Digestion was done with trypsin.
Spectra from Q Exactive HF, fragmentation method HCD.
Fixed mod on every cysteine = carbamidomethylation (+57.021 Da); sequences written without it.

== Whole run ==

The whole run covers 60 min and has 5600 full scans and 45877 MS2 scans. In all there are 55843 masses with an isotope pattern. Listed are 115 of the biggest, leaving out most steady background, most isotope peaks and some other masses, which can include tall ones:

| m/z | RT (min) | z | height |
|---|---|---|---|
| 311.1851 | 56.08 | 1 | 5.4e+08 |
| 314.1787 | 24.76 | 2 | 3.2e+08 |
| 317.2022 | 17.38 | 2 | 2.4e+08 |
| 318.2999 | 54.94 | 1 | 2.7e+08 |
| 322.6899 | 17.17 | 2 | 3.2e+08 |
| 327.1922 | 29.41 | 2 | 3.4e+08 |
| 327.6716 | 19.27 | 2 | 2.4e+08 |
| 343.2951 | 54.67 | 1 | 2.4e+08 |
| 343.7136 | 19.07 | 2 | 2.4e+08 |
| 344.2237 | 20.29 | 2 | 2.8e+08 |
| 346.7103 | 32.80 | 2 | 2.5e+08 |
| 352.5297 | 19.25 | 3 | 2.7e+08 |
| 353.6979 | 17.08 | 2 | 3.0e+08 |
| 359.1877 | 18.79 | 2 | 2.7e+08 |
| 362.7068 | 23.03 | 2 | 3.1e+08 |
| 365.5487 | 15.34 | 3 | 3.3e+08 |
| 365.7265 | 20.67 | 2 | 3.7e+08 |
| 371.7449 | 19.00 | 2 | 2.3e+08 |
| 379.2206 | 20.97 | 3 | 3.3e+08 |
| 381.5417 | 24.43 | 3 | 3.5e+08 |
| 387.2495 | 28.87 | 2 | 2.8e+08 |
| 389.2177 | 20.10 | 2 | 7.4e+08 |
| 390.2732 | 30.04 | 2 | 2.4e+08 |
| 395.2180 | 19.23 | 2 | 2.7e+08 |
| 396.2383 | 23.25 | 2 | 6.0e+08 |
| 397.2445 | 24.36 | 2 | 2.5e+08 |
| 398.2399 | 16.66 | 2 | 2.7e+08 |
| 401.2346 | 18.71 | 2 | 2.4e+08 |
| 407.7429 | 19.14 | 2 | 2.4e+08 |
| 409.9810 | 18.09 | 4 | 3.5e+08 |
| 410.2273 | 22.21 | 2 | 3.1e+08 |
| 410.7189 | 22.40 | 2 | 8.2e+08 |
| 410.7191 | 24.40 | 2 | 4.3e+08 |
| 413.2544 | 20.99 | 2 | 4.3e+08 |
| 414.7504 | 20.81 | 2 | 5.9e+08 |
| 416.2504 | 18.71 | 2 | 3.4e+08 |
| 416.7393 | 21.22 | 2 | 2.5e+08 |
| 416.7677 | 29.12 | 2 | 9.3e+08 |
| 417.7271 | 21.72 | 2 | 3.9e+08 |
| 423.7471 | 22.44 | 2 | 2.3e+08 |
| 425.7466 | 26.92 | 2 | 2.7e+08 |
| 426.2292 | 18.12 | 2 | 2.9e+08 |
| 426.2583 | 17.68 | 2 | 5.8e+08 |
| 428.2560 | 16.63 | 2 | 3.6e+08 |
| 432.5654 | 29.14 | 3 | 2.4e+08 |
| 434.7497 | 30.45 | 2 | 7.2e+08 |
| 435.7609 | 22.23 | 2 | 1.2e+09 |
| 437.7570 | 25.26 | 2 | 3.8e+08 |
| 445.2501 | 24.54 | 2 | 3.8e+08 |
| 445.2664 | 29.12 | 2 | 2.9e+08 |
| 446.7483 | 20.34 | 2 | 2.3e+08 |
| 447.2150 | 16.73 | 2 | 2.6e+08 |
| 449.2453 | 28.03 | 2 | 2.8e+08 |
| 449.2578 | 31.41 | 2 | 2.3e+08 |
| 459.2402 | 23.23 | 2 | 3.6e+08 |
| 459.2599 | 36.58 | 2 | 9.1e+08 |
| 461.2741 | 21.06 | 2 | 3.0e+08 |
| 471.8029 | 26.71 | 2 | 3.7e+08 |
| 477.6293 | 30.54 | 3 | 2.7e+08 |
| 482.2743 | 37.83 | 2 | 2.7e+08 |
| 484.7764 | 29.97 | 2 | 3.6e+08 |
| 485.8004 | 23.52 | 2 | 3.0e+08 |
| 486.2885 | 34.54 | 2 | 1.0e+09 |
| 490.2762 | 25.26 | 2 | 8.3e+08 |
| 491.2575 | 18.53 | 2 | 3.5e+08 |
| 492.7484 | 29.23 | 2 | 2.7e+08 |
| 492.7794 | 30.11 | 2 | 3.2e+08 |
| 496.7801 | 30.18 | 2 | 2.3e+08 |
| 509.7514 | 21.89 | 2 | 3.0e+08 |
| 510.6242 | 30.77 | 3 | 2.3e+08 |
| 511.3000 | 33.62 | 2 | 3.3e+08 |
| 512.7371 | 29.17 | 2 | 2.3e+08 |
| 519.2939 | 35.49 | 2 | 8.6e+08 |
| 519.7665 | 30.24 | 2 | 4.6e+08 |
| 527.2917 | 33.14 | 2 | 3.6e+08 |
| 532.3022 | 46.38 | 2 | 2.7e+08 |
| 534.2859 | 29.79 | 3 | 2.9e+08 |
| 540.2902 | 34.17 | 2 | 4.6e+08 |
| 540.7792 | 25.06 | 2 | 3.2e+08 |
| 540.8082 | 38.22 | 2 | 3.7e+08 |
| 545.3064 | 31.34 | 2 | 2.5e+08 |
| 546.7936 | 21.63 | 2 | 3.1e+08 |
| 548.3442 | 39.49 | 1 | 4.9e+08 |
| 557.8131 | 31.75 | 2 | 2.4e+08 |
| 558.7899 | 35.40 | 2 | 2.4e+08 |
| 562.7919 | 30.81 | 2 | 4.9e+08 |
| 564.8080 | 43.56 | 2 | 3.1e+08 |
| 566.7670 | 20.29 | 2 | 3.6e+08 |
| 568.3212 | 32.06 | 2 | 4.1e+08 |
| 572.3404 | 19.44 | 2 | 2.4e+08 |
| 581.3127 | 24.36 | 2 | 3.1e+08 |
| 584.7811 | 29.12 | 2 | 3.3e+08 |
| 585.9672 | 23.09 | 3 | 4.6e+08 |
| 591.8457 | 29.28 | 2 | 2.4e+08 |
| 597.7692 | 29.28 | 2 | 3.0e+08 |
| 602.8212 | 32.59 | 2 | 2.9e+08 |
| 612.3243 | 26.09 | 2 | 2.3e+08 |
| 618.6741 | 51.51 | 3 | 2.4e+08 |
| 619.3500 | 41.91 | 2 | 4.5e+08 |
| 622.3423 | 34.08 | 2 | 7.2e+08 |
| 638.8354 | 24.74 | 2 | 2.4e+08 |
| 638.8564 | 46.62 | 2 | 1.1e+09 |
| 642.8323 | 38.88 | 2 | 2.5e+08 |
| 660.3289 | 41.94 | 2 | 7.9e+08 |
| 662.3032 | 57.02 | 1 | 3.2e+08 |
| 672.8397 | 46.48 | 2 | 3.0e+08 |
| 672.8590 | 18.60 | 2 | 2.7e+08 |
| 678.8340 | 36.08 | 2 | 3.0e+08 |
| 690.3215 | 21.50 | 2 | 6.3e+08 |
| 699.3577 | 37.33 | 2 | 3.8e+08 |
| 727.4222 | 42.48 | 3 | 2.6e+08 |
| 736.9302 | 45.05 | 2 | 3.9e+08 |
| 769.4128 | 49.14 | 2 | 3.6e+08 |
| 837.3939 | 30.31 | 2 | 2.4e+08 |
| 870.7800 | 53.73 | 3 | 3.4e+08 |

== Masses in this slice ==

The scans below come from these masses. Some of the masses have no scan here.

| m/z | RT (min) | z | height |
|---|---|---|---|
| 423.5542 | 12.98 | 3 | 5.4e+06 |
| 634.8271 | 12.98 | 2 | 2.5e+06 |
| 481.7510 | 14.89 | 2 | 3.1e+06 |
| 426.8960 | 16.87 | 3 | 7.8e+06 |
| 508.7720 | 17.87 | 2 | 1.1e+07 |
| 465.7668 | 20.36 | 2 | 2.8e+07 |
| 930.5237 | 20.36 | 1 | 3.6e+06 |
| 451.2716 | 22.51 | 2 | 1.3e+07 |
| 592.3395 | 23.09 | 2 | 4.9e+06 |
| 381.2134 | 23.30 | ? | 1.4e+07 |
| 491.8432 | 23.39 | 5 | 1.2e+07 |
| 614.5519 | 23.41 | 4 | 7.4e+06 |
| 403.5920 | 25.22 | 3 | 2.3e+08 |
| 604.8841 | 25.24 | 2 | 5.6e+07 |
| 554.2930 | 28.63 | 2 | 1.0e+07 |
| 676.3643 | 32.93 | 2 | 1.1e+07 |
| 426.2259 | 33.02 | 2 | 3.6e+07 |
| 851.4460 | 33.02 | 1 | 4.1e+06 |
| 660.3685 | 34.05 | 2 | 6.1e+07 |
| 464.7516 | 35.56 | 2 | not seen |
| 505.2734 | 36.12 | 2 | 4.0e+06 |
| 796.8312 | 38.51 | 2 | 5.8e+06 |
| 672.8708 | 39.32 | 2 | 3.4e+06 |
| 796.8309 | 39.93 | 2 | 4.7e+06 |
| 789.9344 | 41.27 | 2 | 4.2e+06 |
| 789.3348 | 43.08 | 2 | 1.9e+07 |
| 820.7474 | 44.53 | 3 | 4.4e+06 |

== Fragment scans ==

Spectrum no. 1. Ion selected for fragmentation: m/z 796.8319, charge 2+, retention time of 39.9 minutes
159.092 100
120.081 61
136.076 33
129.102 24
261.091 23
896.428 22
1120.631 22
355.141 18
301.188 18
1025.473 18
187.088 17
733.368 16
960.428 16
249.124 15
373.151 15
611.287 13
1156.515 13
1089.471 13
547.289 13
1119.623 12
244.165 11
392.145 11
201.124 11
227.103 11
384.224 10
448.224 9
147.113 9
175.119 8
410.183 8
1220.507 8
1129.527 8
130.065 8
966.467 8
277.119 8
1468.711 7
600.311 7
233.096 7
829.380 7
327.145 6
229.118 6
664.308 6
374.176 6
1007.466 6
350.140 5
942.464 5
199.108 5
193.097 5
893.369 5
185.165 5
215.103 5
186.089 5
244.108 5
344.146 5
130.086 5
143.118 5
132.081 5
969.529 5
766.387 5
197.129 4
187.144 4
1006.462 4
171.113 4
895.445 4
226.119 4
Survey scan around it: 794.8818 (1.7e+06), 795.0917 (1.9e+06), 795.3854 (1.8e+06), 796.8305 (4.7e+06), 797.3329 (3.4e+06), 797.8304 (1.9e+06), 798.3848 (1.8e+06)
Identified fragments:
| m/z | ion |
|---|---|
| 147.113 | y1 |
| 244.165 | y2 |
| 301.188 | y3 |
| 448.224 | y4 |
| 611.287 | y5 |
| 960.428 | y7 |
| 1089.471 | y8 |
| 1220.507 | y9 |
| 373.151 | b3 |
| 129.102 | y1-H2O |
| 130.086 | y1-NH3 |
| 384.224 | y4-CH4SO |
| 547.289 | y5-CH4SO |
| 733.368 | y6-CH4SO |
| 896.428 | y7-CH4SO |
| 1025.473 | y8-CH4SO |
| 1156.515 | y9-CH4SO |
| 355.141 | b3-H2O |
| 136.076 | imm. Y |
| 159.092 | imm. W |
Match: EGWMEYWYM[Oxidation]GPK (prob. 0.99)

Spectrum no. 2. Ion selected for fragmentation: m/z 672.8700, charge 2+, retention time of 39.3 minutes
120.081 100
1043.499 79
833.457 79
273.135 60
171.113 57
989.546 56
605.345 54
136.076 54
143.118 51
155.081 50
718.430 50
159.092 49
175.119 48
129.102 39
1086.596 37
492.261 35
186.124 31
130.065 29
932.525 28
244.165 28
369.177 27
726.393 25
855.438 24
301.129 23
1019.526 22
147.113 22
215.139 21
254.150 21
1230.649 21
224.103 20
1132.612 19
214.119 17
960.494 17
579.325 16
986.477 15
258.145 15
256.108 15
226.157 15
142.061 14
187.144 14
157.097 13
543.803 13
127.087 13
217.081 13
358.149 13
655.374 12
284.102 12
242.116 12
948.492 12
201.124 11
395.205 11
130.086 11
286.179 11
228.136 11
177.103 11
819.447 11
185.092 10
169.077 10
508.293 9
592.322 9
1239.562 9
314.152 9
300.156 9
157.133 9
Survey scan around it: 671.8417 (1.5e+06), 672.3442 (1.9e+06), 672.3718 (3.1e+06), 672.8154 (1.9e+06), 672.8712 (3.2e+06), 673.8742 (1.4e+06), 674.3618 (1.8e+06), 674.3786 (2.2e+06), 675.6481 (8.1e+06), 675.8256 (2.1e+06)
Identified fragments:
| m/z | ion |
|---|---|
| 175.119 | y1 |
| 492.261 | y4 |
| 605.345 | y5 |
| 718.430 | y6 |
| 833.457 | y7 |
| 932.525 | y8 |
| 989.546 | y9 |
| 1086.596 | y10 |
| 543.803 | y10++ |
| 1230.649 | y12 |
| 171.113 | b2 |
| 258.145 | b3 |
| 143.118 | a2 |
| 224.103 | GSP-H2O internal |
| 242.116 | GSP internal |
| 254.150 | PGV internal |
| 369.177 | PGVD internal |
Match: IGSPGVDILSVMR at M+1 (prob. 0.99)

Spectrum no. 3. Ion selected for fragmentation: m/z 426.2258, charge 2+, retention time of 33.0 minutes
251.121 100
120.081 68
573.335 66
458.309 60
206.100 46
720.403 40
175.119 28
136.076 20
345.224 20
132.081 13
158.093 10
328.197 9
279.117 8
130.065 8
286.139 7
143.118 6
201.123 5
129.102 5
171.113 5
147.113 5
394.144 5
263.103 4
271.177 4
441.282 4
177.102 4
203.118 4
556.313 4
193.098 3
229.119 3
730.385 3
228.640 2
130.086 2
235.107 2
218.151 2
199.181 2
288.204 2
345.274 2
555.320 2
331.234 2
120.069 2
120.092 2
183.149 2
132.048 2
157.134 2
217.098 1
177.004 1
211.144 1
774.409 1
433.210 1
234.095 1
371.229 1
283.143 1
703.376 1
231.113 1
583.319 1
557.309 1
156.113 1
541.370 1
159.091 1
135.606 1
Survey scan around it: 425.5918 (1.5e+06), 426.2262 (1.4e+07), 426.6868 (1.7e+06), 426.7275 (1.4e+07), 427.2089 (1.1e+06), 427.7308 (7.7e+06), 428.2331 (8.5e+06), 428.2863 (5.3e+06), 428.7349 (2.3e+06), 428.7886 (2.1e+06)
Identified fragments:
| m/z | ion |
|---|---|
| 175.119 | y1 |
| 288.204 | y2 |
| 345.224 | y3 |
| 458.309 | y4 |
| 573.335 | y5 |
| 720.403 | y6 |
| 279.117 | b2 |
| 394.144 | b3 |
| 158.093 | y1-NH3 |
| 271.177 | y2-NH3 |
| 328.197 | y3-NH3 |
| 441.282 | y4-NH3 |
| 555.320 | y5-H2O |
| 556.313 | y5-NH3 |
| 703.376 | y6-NH3 |
| 251.121 | a2 |
| 143.118 | LG-CO internal |
| 171.113 | LG internal |
| 201.123 | DL-CO internal |
| 229.119 | DL internal |
| 235.107 | FD-CO internal |
| 263.103 | FD internal |
| 286.139 | DLG internal |
| 433.210 | FDLG internal |
| 120.081 | imm. F |
Match: MFDLGIR (prob. 0.99)

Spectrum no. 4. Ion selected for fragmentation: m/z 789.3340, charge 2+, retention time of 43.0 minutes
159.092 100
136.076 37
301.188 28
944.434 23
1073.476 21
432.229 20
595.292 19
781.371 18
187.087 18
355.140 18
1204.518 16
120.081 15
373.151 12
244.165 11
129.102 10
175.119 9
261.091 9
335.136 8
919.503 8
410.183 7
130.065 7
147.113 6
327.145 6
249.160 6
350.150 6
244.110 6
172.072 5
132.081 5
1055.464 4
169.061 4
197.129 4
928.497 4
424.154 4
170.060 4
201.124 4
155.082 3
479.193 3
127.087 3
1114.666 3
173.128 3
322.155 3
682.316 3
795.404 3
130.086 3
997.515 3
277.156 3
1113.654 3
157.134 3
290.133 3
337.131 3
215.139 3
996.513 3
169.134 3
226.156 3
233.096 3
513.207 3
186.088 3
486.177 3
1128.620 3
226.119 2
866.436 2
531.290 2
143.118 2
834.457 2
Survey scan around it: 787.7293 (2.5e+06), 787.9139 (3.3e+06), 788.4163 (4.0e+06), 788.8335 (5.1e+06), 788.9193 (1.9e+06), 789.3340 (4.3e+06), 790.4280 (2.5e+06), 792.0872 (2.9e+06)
Identified fragments:
| m/z | ion |
|---|---|
| 147.113 | y1 |
| 244.165 | y2 |
| 301.188 | y3 |
| 432.229 | y4 |
| 595.292 | y5 |
| 781.371 | y6 |
| 944.434 | y7 |
| 1073.476 | y8 |
| 1204.518 | y9 |
| 373.151 | b3 |
| 129.102 | y1-H2O |
| 130.086 | y1-NH3 |
| 226.156 | y2-H2O |
| 1055.464 | y8-H2O |
| 169.061 | b2-H2O |
| 355.140 | b3-H2O |
| 486.177 | b4-H2O |
| 127.087 | GP-CO internal |
| 155.082 | GP internal |
| 233.096 | ME-CO internal |
| 244.110 | GW internal |
| 261.091 | ME internal |
| 322.155 | YW-CO internal |
| 350.150 | YW internal |
| 424.154 | MEY internal |
| 479.193 | EYW internal |
| 136.076 | imm. Y |
| 159.092 | imm. W |
Match: EGWMEYWYMGPK at M+1 (prob. 0.99)

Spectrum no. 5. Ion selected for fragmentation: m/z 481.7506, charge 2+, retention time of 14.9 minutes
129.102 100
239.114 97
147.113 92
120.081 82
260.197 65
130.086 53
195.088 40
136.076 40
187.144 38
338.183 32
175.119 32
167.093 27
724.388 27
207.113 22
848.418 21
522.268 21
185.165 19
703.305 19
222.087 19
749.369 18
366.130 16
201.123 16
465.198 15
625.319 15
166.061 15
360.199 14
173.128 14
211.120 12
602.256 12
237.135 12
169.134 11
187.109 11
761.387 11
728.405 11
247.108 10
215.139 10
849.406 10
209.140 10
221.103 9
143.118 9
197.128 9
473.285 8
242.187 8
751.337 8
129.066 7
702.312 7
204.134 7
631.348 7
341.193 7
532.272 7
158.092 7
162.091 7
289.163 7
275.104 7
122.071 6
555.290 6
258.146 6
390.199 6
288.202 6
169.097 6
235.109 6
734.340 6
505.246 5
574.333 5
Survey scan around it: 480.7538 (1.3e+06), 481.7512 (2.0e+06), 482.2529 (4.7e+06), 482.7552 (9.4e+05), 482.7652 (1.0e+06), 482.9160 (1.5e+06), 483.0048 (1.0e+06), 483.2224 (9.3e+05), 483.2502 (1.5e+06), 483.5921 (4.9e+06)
Identified fragments:
| m/z | ion |
|---|---|
| 147.113 | y1 |
| 260.197 | y2 |
| 625.319 | y5 |
| 724.388 | y6 |
| 239.114 | b2 |
| 338.183 | b3 |
| 703.305 | b6 |
| 129.102 | y1-H2O |
| 130.086 | y1-NH3 |
| 242.187 | y2-H2O |
| 221.103 | b2-H2O |
| 211.120 | a2 |
| 366.130 | SYD internal |
| 465.198 | VSYD internal |
| 136.076 | imm. Y |
Match: THVSYDIK (prob. 0.98)

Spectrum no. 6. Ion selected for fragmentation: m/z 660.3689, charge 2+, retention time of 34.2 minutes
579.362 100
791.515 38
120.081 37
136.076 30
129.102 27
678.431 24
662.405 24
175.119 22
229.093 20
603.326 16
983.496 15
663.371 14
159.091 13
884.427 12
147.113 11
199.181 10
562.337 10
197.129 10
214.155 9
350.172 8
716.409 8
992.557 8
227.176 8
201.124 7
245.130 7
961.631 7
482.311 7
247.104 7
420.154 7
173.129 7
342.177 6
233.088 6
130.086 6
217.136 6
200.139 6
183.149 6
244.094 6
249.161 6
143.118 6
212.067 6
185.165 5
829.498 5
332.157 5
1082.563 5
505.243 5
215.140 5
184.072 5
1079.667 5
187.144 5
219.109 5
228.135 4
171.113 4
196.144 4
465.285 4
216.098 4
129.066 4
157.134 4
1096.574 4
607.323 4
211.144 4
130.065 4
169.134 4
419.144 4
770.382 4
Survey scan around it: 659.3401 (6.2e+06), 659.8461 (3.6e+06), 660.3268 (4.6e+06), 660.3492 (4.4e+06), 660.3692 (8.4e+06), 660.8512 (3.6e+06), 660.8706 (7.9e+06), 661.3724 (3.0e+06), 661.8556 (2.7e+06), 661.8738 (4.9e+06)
Identified fragments:
| m/z | ion |
|---|---|
| 175.119 | y1 |
| 482.311 | y4 |
| 579.362 | y5 |
| 678.431 | y6 |
| 791.515 | y7 |
| 244.094 | b2 |
| 465.285 | y4-NH3 |
| 562.337 | y5-NH3 |
| 216.098 | a2 |
Match: NEDGILVPPPLR (prob. 0.99)

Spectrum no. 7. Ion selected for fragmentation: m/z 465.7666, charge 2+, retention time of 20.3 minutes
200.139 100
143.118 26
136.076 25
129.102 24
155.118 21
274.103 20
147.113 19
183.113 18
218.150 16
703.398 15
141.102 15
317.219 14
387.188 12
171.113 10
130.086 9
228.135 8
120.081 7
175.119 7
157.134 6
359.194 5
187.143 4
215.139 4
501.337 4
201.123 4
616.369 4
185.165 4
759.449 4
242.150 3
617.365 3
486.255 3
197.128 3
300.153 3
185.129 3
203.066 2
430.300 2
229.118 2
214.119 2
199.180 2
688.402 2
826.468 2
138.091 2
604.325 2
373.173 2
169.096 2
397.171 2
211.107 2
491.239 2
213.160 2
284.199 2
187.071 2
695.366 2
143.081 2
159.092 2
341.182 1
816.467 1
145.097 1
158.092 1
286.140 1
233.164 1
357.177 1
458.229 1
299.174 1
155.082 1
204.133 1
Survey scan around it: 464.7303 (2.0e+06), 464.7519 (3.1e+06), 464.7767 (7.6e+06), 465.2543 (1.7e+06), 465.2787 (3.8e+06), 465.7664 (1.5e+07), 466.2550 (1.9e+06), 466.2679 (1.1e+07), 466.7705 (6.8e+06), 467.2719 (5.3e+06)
Identified fragments:
| m/z | ion |
|---|---|
| 147.113 | y1 |
| 218.150 | y2 |
| 317.219 | y3 |
| 430.300 | y4 |
| 501.337 | y5 |
| 616.369 | y6 |
| 703.398 | y7 |
| 228.135 | b2 |
| 129.102 | y1-H2O |
| 130.086 | y1-NH3 |
| 201.123 | y2-NH3 |
| 211.107 | b2-NH3 |
| 695.366 | b7-H2O |
| 200.139 | a2 |
| 143.118 | VA-CO internal |
| 157.134 | AI-CO internal |
| 171.113 | VA internal |
| 185.129 | AI internal |
| 185.165 | IV-CO internal |
| 187.071 | DA internal |
| 203.066 | SD internal |
| 213.160 | IV internal |
| 274.103 | SDA internal |
| 284.199 | AIV internal |
| 300.153 | DAI internal |
| 387.188 | ISDA internal |
Match: NISDAIVAK (prob. 0.99)

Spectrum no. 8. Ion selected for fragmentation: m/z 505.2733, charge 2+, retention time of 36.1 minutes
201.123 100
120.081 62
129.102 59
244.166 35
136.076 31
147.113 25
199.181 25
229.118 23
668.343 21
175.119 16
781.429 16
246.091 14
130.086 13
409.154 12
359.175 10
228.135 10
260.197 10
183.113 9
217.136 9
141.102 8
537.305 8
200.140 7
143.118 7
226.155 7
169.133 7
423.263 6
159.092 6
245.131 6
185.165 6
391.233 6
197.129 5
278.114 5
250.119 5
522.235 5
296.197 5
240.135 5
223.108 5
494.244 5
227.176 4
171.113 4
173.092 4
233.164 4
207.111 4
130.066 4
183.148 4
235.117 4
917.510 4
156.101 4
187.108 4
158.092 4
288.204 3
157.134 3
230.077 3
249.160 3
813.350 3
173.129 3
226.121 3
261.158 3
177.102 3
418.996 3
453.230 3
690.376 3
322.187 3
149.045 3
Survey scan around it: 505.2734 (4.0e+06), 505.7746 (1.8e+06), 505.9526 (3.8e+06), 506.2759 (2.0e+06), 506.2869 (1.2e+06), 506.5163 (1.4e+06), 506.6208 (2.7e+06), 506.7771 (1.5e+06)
Identified fragments:
| m/z | ion |
|---|---|
| 147.113 | y1 |
| 260.197 | y2 |
| 423.263 | y3 |
| 537.305 | y4 |
| 668.343 | y5 |
| 781.429 | y6 |
| 229.118 | b2 |
| 129.102 | y1-H2O |
| 130.086 | y1-NH3 |
| 201.123 | a2 |
| 359.175 | IMN internal |
| 409.154 | MNY internal |
| 522.235 | IMNY internal |
| 136.076 | imm. Y |
Match: DLIMNYLK (prob. 0.99)

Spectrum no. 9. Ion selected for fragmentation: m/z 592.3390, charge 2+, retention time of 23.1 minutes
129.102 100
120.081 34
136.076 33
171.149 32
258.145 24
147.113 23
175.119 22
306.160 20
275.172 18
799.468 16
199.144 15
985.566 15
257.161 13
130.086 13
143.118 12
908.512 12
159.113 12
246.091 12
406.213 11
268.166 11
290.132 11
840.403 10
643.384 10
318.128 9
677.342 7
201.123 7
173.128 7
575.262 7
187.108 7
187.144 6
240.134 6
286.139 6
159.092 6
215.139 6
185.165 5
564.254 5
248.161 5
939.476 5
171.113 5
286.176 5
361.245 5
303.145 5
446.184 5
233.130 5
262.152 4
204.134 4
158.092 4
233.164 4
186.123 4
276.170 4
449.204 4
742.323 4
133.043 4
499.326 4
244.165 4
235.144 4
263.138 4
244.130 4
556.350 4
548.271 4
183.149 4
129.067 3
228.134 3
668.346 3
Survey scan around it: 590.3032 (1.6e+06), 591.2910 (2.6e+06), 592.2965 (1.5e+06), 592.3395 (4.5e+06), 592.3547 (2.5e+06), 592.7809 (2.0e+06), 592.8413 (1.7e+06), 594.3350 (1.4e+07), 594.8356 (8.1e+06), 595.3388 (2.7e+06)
Identified fragments: none made
Match: not identified

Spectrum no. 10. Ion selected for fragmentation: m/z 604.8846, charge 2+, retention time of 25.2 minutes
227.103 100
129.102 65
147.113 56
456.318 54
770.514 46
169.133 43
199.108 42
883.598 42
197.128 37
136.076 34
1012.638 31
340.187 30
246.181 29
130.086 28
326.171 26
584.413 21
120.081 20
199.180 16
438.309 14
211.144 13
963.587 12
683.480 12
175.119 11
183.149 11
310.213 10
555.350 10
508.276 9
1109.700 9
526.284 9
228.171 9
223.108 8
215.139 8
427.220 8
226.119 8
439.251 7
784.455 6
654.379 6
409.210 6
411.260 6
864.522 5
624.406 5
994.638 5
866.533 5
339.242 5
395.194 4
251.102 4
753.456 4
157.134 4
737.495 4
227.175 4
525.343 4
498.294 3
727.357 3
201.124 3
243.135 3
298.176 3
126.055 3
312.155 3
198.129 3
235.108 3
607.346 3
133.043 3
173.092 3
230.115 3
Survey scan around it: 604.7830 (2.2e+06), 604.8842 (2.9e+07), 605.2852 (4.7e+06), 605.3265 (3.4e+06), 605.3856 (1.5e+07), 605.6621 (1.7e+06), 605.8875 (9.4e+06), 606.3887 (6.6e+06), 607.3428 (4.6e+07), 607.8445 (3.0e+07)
Identified fragments:
| m/z | ion |
|---|---|
| 147.113 | y1 |
| 246.181 | y2 |
| 456.318 | y4 |
| 584.413 | y5 |
| 683.480 | y6 |
| 770.514 | y7 |
| 883.598 | y8 |
| 1012.638 | y9 |
| 1109.700 | y10 |
| 555.350 | y10++ |
| 197.128 | b2 |
| 326.171 | b3 |
| 439.251 | b4 |
| 526.284 | b5 |
| 753.456 | b7 |
| 963.587 | b9 |
| 129.102 | y1-H2O |
| 130.086 | y1-NH3 |
| 228.171 | y2-H2O |
| 438.309 | y4-H2O |
| 994.638 | y9-H2O |
| 508.276 | b5-H2O |
| 607.346 | b6-H2O |
| 169.133 | a2 |
| 298.176 | a3 |
| 411.260 | a4 |
| 498.294 | a5 |
| 183.149 | PI-CO internal |
| 199.108 | PE-CO internal |
| 201.124 | LS internal |
| 211.144 | PI internal |
| 215.139 | EL-CO internal |
| 227.103 | PE internal |
| 243.135 | EL internal |
| 310.213 | PIV internal |
| 340.187 | PEL internal |
| 427.220 | PELS internal |
| 654.379 | PELSVK internal |
Match: VPELSVKPIVK (prob. 0.99)

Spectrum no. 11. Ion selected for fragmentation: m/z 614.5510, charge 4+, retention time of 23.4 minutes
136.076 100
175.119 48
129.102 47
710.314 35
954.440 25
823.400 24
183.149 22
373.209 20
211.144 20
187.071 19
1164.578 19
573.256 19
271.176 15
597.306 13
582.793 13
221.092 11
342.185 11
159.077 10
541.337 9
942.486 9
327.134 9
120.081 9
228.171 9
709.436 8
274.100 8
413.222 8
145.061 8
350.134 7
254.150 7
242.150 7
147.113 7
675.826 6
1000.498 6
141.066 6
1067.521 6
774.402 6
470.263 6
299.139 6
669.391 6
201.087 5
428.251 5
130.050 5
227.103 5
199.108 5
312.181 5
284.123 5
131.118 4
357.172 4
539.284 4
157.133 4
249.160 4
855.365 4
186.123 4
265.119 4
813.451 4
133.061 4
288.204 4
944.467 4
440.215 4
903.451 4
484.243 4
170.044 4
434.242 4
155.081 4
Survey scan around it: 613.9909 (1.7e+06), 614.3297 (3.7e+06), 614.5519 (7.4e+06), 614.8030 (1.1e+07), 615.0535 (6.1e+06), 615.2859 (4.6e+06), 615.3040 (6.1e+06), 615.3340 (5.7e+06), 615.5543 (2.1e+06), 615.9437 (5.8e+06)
Identified fragments:
| m/z | ion |
|---|---|
| 175.119 | y1 |
| 312.181 | y2 |
| 413.222 | y3 |
| 573.256 | y4 |
| 710.314 | y5 |
| 823.400 | y6 |
| 954.440 | y7 |
| 1067.521 | y8 |
| 1164.578 | y9 |
| 582.793 | y9++ |
| 675.826 | y11++ |
| 228.171 | b2 |
| 428.251 | b4 |
| 541.337 | b5 |
| 669.391 | b6 |
| 813.451 | b8 |
| 942.486 | b9 |
| 211.144 | b2-NH3 |
| 145.061 | SG internal |
| 159.077 | GE-CO internal |
| 187.071 | GE internal |
| 199.108 | EP-CO internal |
| 201.087 | EA internal |
| 221.092 | YG internal |
| 227.103 | EP internal |
| 242.150 | LQ internal |
| 284.123 | GEP internal |
| 342.185 | PLM internal |
| 350.134 | GEY internal |
| 136.076 | imm. Y |
Match: VKEALQSGEYGEPLMLHCTHR (prob. 0.99)

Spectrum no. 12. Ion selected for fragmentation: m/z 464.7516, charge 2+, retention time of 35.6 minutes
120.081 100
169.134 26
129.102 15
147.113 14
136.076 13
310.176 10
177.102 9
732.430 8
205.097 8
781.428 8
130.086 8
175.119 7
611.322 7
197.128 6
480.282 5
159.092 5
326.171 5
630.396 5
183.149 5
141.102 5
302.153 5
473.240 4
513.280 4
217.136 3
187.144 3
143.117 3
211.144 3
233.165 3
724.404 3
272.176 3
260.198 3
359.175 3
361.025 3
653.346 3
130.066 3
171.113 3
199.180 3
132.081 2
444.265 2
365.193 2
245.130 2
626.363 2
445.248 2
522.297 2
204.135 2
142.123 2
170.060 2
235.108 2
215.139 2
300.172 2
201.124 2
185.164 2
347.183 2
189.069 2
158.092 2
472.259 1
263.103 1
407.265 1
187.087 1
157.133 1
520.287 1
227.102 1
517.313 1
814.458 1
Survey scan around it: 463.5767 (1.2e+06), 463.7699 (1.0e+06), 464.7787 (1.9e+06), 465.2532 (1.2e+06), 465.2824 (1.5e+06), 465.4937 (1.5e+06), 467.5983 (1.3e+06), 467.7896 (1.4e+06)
Identified fragments:
| m/z | ion |
|---|---|
| 147.113 | y1 |
| 310.176 | y2 |
| 480.282 | y4 |
| 611.322 | y5 |
| 724.404 | y6 |
| 781.428 | y7 |
| 205.097 | b2 |
| 129.102 | y1-H2O |
| 130.086 | y1-NH3 |
| 187.087 | b2-H2O |
| 300.172 | b3-H2O |
| 177.102 | a2 |
| 143.117 | GL-CO internal |
| 171.113 | GL internal |
| 189.069 | MG internal |
| 217.136 | LM-CO internal |
| 245.130 | LM internal |
| 302.153 | GLM internal |
| 359.175 | GLMG internal |
| 120.081 | imm. F |
| 136.076 | imm. Y |
Match: FGLMGLYK (prob. 0.99)

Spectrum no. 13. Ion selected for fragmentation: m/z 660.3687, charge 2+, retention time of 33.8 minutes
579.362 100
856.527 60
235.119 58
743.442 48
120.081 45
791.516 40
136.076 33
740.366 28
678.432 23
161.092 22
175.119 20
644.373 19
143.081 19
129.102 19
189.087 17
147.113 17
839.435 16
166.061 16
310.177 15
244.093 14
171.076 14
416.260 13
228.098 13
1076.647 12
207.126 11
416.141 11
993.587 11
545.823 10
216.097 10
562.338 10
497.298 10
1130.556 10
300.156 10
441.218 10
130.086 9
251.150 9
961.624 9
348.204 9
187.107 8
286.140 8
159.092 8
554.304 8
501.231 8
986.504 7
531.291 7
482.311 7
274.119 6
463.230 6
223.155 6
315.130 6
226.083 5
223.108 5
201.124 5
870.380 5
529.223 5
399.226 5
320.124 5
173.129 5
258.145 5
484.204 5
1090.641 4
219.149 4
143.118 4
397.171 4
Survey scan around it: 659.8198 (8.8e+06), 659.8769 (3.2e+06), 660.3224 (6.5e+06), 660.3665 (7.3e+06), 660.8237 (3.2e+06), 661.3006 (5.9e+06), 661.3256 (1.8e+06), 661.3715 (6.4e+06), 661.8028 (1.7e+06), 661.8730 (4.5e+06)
Same precursor as scan 6 and at about the same time. Shared peaks include that scan's b2, y1, y4, y5, y6 and y7.
Identified fragments:
| m/z | ion |
|---|---|
| 175.119 | y1 |
| 482.311 | y4 |
| 579.362 | y5 |
| 678.432 | y6 |
| 791.516 | y7 |
| 961.624 | y9 |
| 1076.647 | y10 |
| 244.093 | b2 |
| 416.141 | b4 |
| 529.223 | b5 |
| 562.338 | y5-NH3 |
| 226.083 | b2-H2O |
| 216.097 | a2 |
| 501.231 | a5 |
| 286.140 | DGI internal |
| 399.226 | DGIL internal |
Match: NEDGILVPPPLR (prob. 0.99)
Likely co-fragmented peptide: STGSFVGELMYK, charge 2, m/z 659.82; its peaks: y1 147.113, b2 189.087, y2 310.177, y3 441.218, y4 554.304, y6 740.366, y7 839.435, y8 986.504, y10 1130.556

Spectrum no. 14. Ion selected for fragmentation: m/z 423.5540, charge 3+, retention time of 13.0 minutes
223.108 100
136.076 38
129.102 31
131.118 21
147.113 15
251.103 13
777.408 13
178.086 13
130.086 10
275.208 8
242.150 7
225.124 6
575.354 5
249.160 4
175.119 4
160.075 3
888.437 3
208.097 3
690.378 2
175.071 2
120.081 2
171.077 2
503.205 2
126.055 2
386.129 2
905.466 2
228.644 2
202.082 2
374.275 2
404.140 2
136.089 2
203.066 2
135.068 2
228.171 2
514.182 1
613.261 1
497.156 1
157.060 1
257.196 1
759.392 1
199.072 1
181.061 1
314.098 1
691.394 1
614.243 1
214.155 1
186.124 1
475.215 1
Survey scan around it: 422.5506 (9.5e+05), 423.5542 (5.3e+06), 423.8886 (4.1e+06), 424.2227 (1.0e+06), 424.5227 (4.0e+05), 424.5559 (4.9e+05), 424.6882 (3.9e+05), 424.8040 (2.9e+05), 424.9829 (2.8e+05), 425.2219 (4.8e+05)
Identified fragments:
| m/z | ion |
|---|---|
| 147.113 | y1 |
| 275.208 | y2 |
| 374.275 | y3 |
| 575.354 | y5 |
| 690.378 | y6 |
| 777.408 | y7 |
| 905.466 | y8 |
| 251.103 | b2 |
| 129.102 | y1-H2O |
| 130.086 | y1-NH3 |
| 257.196 | y2-H2O |
| 759.392 | y7-H2O |
| 888.437 | y8-NH3 |
| 475.215 | b4-NH3 |
| 223.108 | a2 |
| 175.071 | SD-CO internal |
| 202.082 | SN internal |
| 203.066 | SD internal |
| 214.155 | LQ-CO internal |
| 228.171 | VK internal |
| 242.150 | LQ internal |
| 404.140 | SDSN internal |
| 136.076 | imm. Y |
Match: SYLQSDSNVKK (prob. 0.99)

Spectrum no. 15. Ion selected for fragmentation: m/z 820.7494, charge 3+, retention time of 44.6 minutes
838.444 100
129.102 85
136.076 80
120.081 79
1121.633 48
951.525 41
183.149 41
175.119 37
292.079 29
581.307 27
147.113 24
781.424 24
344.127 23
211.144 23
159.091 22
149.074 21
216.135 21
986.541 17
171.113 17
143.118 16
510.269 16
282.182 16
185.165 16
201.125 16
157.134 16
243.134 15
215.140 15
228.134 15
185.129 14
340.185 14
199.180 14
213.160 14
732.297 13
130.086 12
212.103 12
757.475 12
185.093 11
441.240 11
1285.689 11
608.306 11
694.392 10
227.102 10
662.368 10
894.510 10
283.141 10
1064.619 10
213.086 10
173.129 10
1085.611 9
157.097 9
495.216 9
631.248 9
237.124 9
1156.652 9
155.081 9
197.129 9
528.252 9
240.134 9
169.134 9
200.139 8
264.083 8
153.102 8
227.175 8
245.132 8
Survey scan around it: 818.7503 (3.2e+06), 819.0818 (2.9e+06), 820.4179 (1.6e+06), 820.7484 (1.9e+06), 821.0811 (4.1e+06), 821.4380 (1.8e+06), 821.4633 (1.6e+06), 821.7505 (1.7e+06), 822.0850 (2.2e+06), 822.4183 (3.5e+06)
Identified fragments:
| m/z | ion |
|---|---|
| 175.119 | y1 |
| 510.269 | y4 |
| 581.307 | y5 |
| 694.392 | y6 |
| 781.424 | y7 |
| 838.444 | y8 |
| 951.525 | y9 |
| 1064.619 | y10 |
| 1121.633 | y11 |
| 292.079 | b2 |
| 264.083 | a2 |
| 340.185 | PIE internal |
| 608.306 | PEGPNI internal |
| 136.076 | imm. Y |
Match: MCPIETPEGPNIGLIGSLATYAR (prob. 0.99)

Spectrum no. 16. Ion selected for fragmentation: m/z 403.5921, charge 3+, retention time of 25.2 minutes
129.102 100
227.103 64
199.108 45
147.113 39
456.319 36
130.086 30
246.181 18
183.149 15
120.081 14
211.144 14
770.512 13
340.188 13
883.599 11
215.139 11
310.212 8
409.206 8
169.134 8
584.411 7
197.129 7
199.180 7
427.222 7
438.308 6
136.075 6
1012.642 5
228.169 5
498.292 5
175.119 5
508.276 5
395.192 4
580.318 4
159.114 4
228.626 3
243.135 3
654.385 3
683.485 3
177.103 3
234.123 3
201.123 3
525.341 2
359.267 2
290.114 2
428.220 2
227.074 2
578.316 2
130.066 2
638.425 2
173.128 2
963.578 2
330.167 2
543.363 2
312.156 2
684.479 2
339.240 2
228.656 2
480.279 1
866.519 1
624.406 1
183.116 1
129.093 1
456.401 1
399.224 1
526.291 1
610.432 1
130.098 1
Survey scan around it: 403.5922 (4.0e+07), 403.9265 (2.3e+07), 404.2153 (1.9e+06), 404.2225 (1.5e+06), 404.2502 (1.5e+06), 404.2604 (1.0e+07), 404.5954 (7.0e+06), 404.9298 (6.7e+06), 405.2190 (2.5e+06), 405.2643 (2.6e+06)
Same neutral mass as scan 10, in a different charge state and at about the same time. Recurring here: that scan's y1, y2, y4, y5, y6, y7, y8 and y9.
Identified fragments:
| m/z | ion |
|---|---|
| 147.113 | y1 |
| 246.181 | y2 |
| 359.267 | y3 |
| 456.319 | y4 |
| 584.411 | y5 |
| 683.485 | y6 |
| 770.512 | y7 |
| 883.599 | y8 |
| 1012.642 | y9 |
| 197.129 | b2 |
| 526.291 | b5 |
| 963.578 | b9 |
| 129.102 | y1-H2O |
| 130.086 | y1-NH3 |
| 228.169 | y2-H2O |
| 438.308 | y4-H2O |
| 508.276 | b5-H2O |
| 169.134 | a2 |
| 498.292 | a5 |
| 310.212 | PIV internal |
| 312.156 | ELS-H2O internal |
| 330.167 | ELS internal |
| 339.240 | KPI internal |
| 340.188 | PEL internal |
| 427.222 | PELS internal |
| 654.385 | PELSVK internal |
Match: VPELSVKPIVK (prob. 0.99)

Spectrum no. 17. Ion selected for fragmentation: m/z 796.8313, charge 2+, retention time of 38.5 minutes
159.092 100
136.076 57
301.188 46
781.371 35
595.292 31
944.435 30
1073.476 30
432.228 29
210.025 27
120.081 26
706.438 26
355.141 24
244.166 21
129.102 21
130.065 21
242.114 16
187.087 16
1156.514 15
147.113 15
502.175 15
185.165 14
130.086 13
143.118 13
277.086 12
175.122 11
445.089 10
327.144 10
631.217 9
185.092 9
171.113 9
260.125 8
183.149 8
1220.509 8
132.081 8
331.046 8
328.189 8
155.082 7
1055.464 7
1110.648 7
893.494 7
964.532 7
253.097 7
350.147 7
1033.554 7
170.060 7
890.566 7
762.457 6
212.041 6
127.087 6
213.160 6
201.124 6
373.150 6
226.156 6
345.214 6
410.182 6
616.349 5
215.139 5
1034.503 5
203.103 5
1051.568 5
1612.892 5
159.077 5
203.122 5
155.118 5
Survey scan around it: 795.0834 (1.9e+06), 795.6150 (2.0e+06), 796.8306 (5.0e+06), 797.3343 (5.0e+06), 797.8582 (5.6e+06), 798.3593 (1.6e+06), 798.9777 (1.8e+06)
The same precursor as scan 1. A modification may sit on another residue here, which would move the fragments between the two sites. Shared peaks include that scan's b3, y1, y2, y3 and y9.
Identified fragments:
| m/z | ion |
|---|---|
| 147.113 | y1 |
| 244.166 | y2 |
| 301.188 | y3 |
| 432.228 | y4 |
| 595.292 | y5 |
| 781.371 | y6 |
| 944.435 | y7 |
| 1073.476 | y8 |
| 1220.509 | y9 |
| 373.150 | b3 |
| 129.102 | y1-H2O |
| 130.086 | y1-NH3 |
| 226.156 | y2-H2O |
| 1055.464 | y8-H2O |
| 1156.514 | y9-CH4SO |
| 355.141 | b3-H2O |
| 502.175 | b4-H2O |
| 631.217 | b5-H2O |
| 159.077 | a2 |
| 127.087 | GP-CO internal |
| 155.082 | GP internal |
| 277.086 | M[Oxidation]E internal |
| 136.076 | imm. Y |
| 159.092 | imm. W |
Match: EGWM[Oxidation]EYWYMGPK (prob. 0.99)
Likely co-fragmented peptide: TTGIVMDSGDGVTHTVPIYEGYALPHAILR, charge 4, m/z 796.66; its peaks: b2 203.103, b3 260.125, y6 706.438, y10 1110.648, y14 1612.892

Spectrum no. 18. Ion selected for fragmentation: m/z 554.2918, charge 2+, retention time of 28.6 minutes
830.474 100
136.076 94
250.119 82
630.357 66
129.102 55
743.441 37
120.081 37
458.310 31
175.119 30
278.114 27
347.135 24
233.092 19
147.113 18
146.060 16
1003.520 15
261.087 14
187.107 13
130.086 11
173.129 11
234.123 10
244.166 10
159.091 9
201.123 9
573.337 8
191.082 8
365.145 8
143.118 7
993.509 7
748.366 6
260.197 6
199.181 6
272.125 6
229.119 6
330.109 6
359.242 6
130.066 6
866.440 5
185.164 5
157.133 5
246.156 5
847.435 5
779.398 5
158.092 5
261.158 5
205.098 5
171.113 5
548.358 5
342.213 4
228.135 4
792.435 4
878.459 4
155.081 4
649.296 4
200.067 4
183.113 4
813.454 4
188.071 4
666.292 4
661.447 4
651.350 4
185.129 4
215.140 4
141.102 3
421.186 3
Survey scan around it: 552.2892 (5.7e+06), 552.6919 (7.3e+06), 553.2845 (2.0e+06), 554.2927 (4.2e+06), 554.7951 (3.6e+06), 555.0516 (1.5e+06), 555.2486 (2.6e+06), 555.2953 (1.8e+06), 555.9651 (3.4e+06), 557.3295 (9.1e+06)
Identified fragments:
| m/z | ion |
|---|---|
| 175.119 | y1 |
| 246.156 | y2 |
| 359.242 | y3 |
| 458.310 | y4 |
| 573.337 | y5 |
| 630.357 | y6 |
| 743.441 | y7 |
| 830.474 | y8 |
| 278.114 | b2 |
| 365.145 | b3 |
| 158.092 | y1-NH3 |
| 342.213 | y3-NH3 |
| 813.454 | y8-NH3 |
| 261.087 | b2-NH3 |
| 347.135 | b3-H2O |
| 250.119 | a2 |
| 143.118 | IG-CO internal |
| 157.133 | IA-CO internal |
| 171.113 | IG internal |
| 173.129 | SI-CO internal |
| 183.113 | SI-H2O internal |
| 185.129 | IA internal |
| 201.123 | SI internal |
| 272.125 | GDV internal |
| 136.076 | imm. Y |
Match: NYSIGDVIAR (prob. 0.99)
Likely co-fragmented peptide: NFVVDICGGK, charge 2, m/z 554.78; its peaks: y1 147.113, y3 261.158, y4 421.186, y6 649.296, y7 748.366, y8 847.435

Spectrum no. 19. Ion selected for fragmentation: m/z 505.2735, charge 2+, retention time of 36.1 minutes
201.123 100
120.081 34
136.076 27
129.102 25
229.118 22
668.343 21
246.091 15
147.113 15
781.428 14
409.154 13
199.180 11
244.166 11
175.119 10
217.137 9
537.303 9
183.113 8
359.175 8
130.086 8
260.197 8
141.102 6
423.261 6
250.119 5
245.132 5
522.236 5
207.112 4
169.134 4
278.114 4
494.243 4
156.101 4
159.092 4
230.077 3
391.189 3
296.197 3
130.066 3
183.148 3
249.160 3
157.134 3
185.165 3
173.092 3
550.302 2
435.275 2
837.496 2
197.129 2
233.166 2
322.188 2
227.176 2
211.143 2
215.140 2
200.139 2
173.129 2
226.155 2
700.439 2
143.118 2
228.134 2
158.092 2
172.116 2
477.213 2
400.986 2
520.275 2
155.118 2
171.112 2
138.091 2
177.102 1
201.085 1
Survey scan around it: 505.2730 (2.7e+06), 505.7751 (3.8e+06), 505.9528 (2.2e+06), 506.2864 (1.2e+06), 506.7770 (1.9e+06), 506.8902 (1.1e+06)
The same precursor as scan 8 and at about the same time. Shared peaks include that scan's b2, y1, y2, y3, y4, y5 and y6.
Identified fragments:
| m/z | ion |
|---|---|
| 147.113 | y1 |
| 260.197 | y2 |
| 423.261 | y3 |
| 537.303 | y4 |
| 668.343 | y5 |
| 781.428 | y6 |
| 229.118 | b2 |
| 129.102 | y1-H2O |
| 130.086 | y1-NH3 |
| 520.275 | y4-NH3 |
| 201.123 | a2 |
| 199.180 | LI-CO internal |
| 217.137 | IM-CO internal |
| 227.176 | LI internal |
| 245.132 | IM internal |
| 246.091 | MN internal |
| 250.119 | NY-CO internal |
| 278.114 | NY internal |
| 359.175 | IMN internal |
| 409.154 | MNY internal |
| 522.236 | IMNY internal |
| 136.076 | imm. Y |
Match: DLIMNYLK (prob. 0.99)

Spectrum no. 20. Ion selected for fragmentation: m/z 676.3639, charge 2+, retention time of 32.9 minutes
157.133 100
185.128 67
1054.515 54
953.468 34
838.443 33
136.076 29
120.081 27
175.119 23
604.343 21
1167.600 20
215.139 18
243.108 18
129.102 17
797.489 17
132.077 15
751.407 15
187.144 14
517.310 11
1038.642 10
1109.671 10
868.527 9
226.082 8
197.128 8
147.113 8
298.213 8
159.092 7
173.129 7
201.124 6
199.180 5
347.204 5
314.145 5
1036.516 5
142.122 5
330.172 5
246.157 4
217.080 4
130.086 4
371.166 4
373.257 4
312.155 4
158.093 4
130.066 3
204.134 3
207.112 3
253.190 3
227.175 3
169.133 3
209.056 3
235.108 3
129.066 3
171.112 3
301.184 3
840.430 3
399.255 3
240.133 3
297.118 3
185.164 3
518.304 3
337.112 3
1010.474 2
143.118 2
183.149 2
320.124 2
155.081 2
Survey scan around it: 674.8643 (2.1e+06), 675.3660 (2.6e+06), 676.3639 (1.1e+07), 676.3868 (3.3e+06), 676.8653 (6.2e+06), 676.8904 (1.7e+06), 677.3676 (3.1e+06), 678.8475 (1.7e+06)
Identified fragments:
| m/z | ion |
|---|---|
| 175.119 | y1 |
| 246.157 | y2 |
| 347.204 | y3 |
| 517.310 | y5 |
| 604.343 | y6 |
| 751.407 | y7 |
| 838.443 | y8 |
| 953.468 | y9 |
| 1054.515 | y10 |
| 1167.600 | y11 |
| 185.128 | b2 |
| 298.213 | b3 |
| 158.093 | y1-NH3 |
| 157.133 | a2 |
| 143.118 | GL-CO internal |
| 171.112 | GL internal |
| 187.144 | IT-CO internal |
| 197.128 | IT-H2O internal |
| 199.180 | II-CO internal |
| 207.112 | SF-CO internal |
| 215.139 | IT internal |
| 217.080 | TD internal |
| 227.175 | II internal |
| 235.108 | SF internal |
| 120.081 | imm. F |
Match: AIITDSFSGLTAR (prob. 0.99)
Likely co-fragmented peptide: NQAGLAPVIDVVR, charge 2, m/z 676.39; its peaks: b2 243.108, b3 314.145, b4 371.166, y3 373.257, y7 797.489, y8 868.527, y11 1109.671

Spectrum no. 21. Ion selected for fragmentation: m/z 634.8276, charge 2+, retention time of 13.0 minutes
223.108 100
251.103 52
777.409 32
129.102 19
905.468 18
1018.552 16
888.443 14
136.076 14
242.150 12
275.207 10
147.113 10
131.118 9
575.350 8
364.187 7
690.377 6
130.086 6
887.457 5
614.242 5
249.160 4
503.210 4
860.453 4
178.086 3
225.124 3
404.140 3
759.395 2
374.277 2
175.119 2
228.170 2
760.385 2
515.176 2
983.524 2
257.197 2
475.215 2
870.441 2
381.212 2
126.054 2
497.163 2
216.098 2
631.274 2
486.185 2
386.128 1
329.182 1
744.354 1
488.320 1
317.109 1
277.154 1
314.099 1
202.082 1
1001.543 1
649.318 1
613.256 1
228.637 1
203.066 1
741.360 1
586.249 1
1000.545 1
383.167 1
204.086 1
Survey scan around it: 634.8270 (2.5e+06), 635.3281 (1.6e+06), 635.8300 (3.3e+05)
Same neutral mass as scan 14, at another charge and at about the same time. The peaks in common include that scan's b2, y1, y2, y3, y5, y6, y7 and y8.
Identified fragments:
| m/z | ion |
|---|---|
| 147.113 | y1 |
| 275.207 | y2 |
| 374.277 | y3 |
| 488.320 | y4 |
| 575.350 | y5 |
| 690.377 | y6 |
| 777.409 | y7 |
| 905.468 | y8 |
| 1018.552 | y9 |
| 251.103 | b2 |
| 364.187 | b3 |
| 129.102 | y1-H2O |
| 130.086 | y1-NH3 |
| 257.197 | y2-H2O |
| 759.395 | y7-H2O |
| 760.385 | y7-NH3 |
| 887.457 | y8-H2O |
| 888.443 | y8-NH3 |
| 1000.545 | y9-H2O |
| 475.215 | b4-NH3 |
| 223.108 | a2 |
| 202.082 | SN internal |
| 203.066 | SD internal |
| 216.098 | QS internal |
| 228.170 | VK internal |
| 242.150 | LQ internal |
| 249.160 | YL-CO internal |
| 277.154 | YL internal |
| 317.109 | DSN internal |
| 329.182 | LQS internal |
| 404.140 | SDSN internal |
| 136.076 | imm. Y |
| 1001.543 | y9-H2O M+1 |
Match: SYLQSDSNVKK (prob. 0.99)

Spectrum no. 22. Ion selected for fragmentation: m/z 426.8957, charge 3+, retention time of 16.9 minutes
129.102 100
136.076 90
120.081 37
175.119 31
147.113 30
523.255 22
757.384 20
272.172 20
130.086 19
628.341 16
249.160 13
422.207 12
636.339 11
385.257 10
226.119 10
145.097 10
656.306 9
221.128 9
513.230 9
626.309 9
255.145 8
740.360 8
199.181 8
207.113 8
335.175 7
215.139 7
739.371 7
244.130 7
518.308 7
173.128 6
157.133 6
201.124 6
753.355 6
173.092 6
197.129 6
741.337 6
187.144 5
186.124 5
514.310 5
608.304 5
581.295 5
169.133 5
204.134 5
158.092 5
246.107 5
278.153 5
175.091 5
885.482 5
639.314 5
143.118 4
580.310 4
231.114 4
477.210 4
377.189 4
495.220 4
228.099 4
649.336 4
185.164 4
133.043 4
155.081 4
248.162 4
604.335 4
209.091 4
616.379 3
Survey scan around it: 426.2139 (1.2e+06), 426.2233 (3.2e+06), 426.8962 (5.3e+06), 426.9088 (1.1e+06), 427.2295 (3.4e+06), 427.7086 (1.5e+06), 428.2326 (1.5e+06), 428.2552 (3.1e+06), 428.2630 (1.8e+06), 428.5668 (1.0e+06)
Identified fragments:
| m/z | ion |
|---|---|
| 147.113 | y1 |
| 278.153 | y2 |
| 335.175 | y3 |
| 422.207 | y4 |
| 523.255 | y5 |
| 636.339 | y6 |
| 129.102 | y1-H2O |
| 130.086 | y1-NH3 |
| 513.230 | b5-NH3 |
| 626.309 | b6-NH3 |
| 158.092 | a2 |
Match: QGDKTIITSGMK (prob. 0.98)

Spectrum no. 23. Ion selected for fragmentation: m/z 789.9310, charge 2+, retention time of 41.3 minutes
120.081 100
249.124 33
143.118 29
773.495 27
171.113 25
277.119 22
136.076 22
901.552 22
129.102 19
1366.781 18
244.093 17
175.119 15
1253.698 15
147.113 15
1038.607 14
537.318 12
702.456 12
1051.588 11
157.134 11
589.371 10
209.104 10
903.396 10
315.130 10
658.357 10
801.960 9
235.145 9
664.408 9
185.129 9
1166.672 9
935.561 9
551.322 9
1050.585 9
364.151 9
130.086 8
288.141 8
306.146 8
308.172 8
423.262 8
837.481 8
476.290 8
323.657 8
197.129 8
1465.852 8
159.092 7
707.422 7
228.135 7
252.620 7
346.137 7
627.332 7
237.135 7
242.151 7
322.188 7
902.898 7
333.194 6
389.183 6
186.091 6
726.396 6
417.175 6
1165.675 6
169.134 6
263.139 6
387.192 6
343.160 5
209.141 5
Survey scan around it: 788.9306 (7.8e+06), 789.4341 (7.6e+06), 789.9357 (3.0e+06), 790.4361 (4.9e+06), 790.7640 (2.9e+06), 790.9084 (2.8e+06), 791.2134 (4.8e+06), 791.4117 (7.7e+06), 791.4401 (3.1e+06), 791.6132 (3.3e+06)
Identified fragments:
| m/z | ion |
|---|---|
| 147.113 | y1 |
| 423.262 | y3 |
| 551.322 | y4 |
| 664.408 | y5 |
| 935.561 | y8 |
| 1050.585 | y9 |
| 171.113 | b2 |
| 228.135 | b3 |
| 343.160 | b4 |
| 129.102 | y1-H2O |
| 130.086 | y1-NH3 |
| 143.118 | a2 |
| 136.076 | imm. Y |
| 1051.588 | y9 M+1 |
Match: VAGDALDSAIIQYIK at M+2 (prob. 0.90)

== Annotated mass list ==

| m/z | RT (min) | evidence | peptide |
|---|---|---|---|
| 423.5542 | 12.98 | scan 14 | SYLQSDSNVKK |
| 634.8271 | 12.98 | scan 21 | SYLQSDSNVKK |
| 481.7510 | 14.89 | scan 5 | THVSYDIK |
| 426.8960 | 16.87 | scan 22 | QGDKTIITSGMK |
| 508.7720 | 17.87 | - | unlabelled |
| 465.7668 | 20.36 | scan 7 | NISDAIVAK |
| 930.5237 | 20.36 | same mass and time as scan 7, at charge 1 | NISDAIVAK |
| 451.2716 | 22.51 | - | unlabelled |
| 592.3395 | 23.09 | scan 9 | unlabelled |
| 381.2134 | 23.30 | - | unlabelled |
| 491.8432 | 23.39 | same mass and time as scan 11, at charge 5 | VKEALQSGEYGEPLMLHCTHR |
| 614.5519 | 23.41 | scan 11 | VKEALQSGEYGEPLMLHCTHR |
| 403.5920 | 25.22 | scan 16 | VPELSVKPIVK |
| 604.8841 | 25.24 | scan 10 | VPELSVKPIVK |
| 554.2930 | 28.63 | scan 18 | NYSIGDVIAR |
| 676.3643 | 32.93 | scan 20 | AIITDSFSGLTAR |
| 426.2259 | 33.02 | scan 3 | MFDLGIR |
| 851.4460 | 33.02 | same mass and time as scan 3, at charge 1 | MFDLGIR |
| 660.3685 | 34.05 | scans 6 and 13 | NEDGILVPPPLR |
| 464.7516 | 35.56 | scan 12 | FGLMGLYK |
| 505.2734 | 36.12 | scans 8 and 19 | DLIMNYLK |
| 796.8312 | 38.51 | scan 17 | EGWM[Oxidation]EYWYMGPK |
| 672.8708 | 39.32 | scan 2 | IGSPGVDILSVMR at M+1 |
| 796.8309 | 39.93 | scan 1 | EGWMEYWYM[Oxidation]GPK |
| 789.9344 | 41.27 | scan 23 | VAGDALDSAIIQYIK at M+2 |
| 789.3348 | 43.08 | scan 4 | EGWMEYWYMGPK at M+1 |
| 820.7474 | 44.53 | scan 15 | MCPIETPEGPNIGLIGSLATYAR |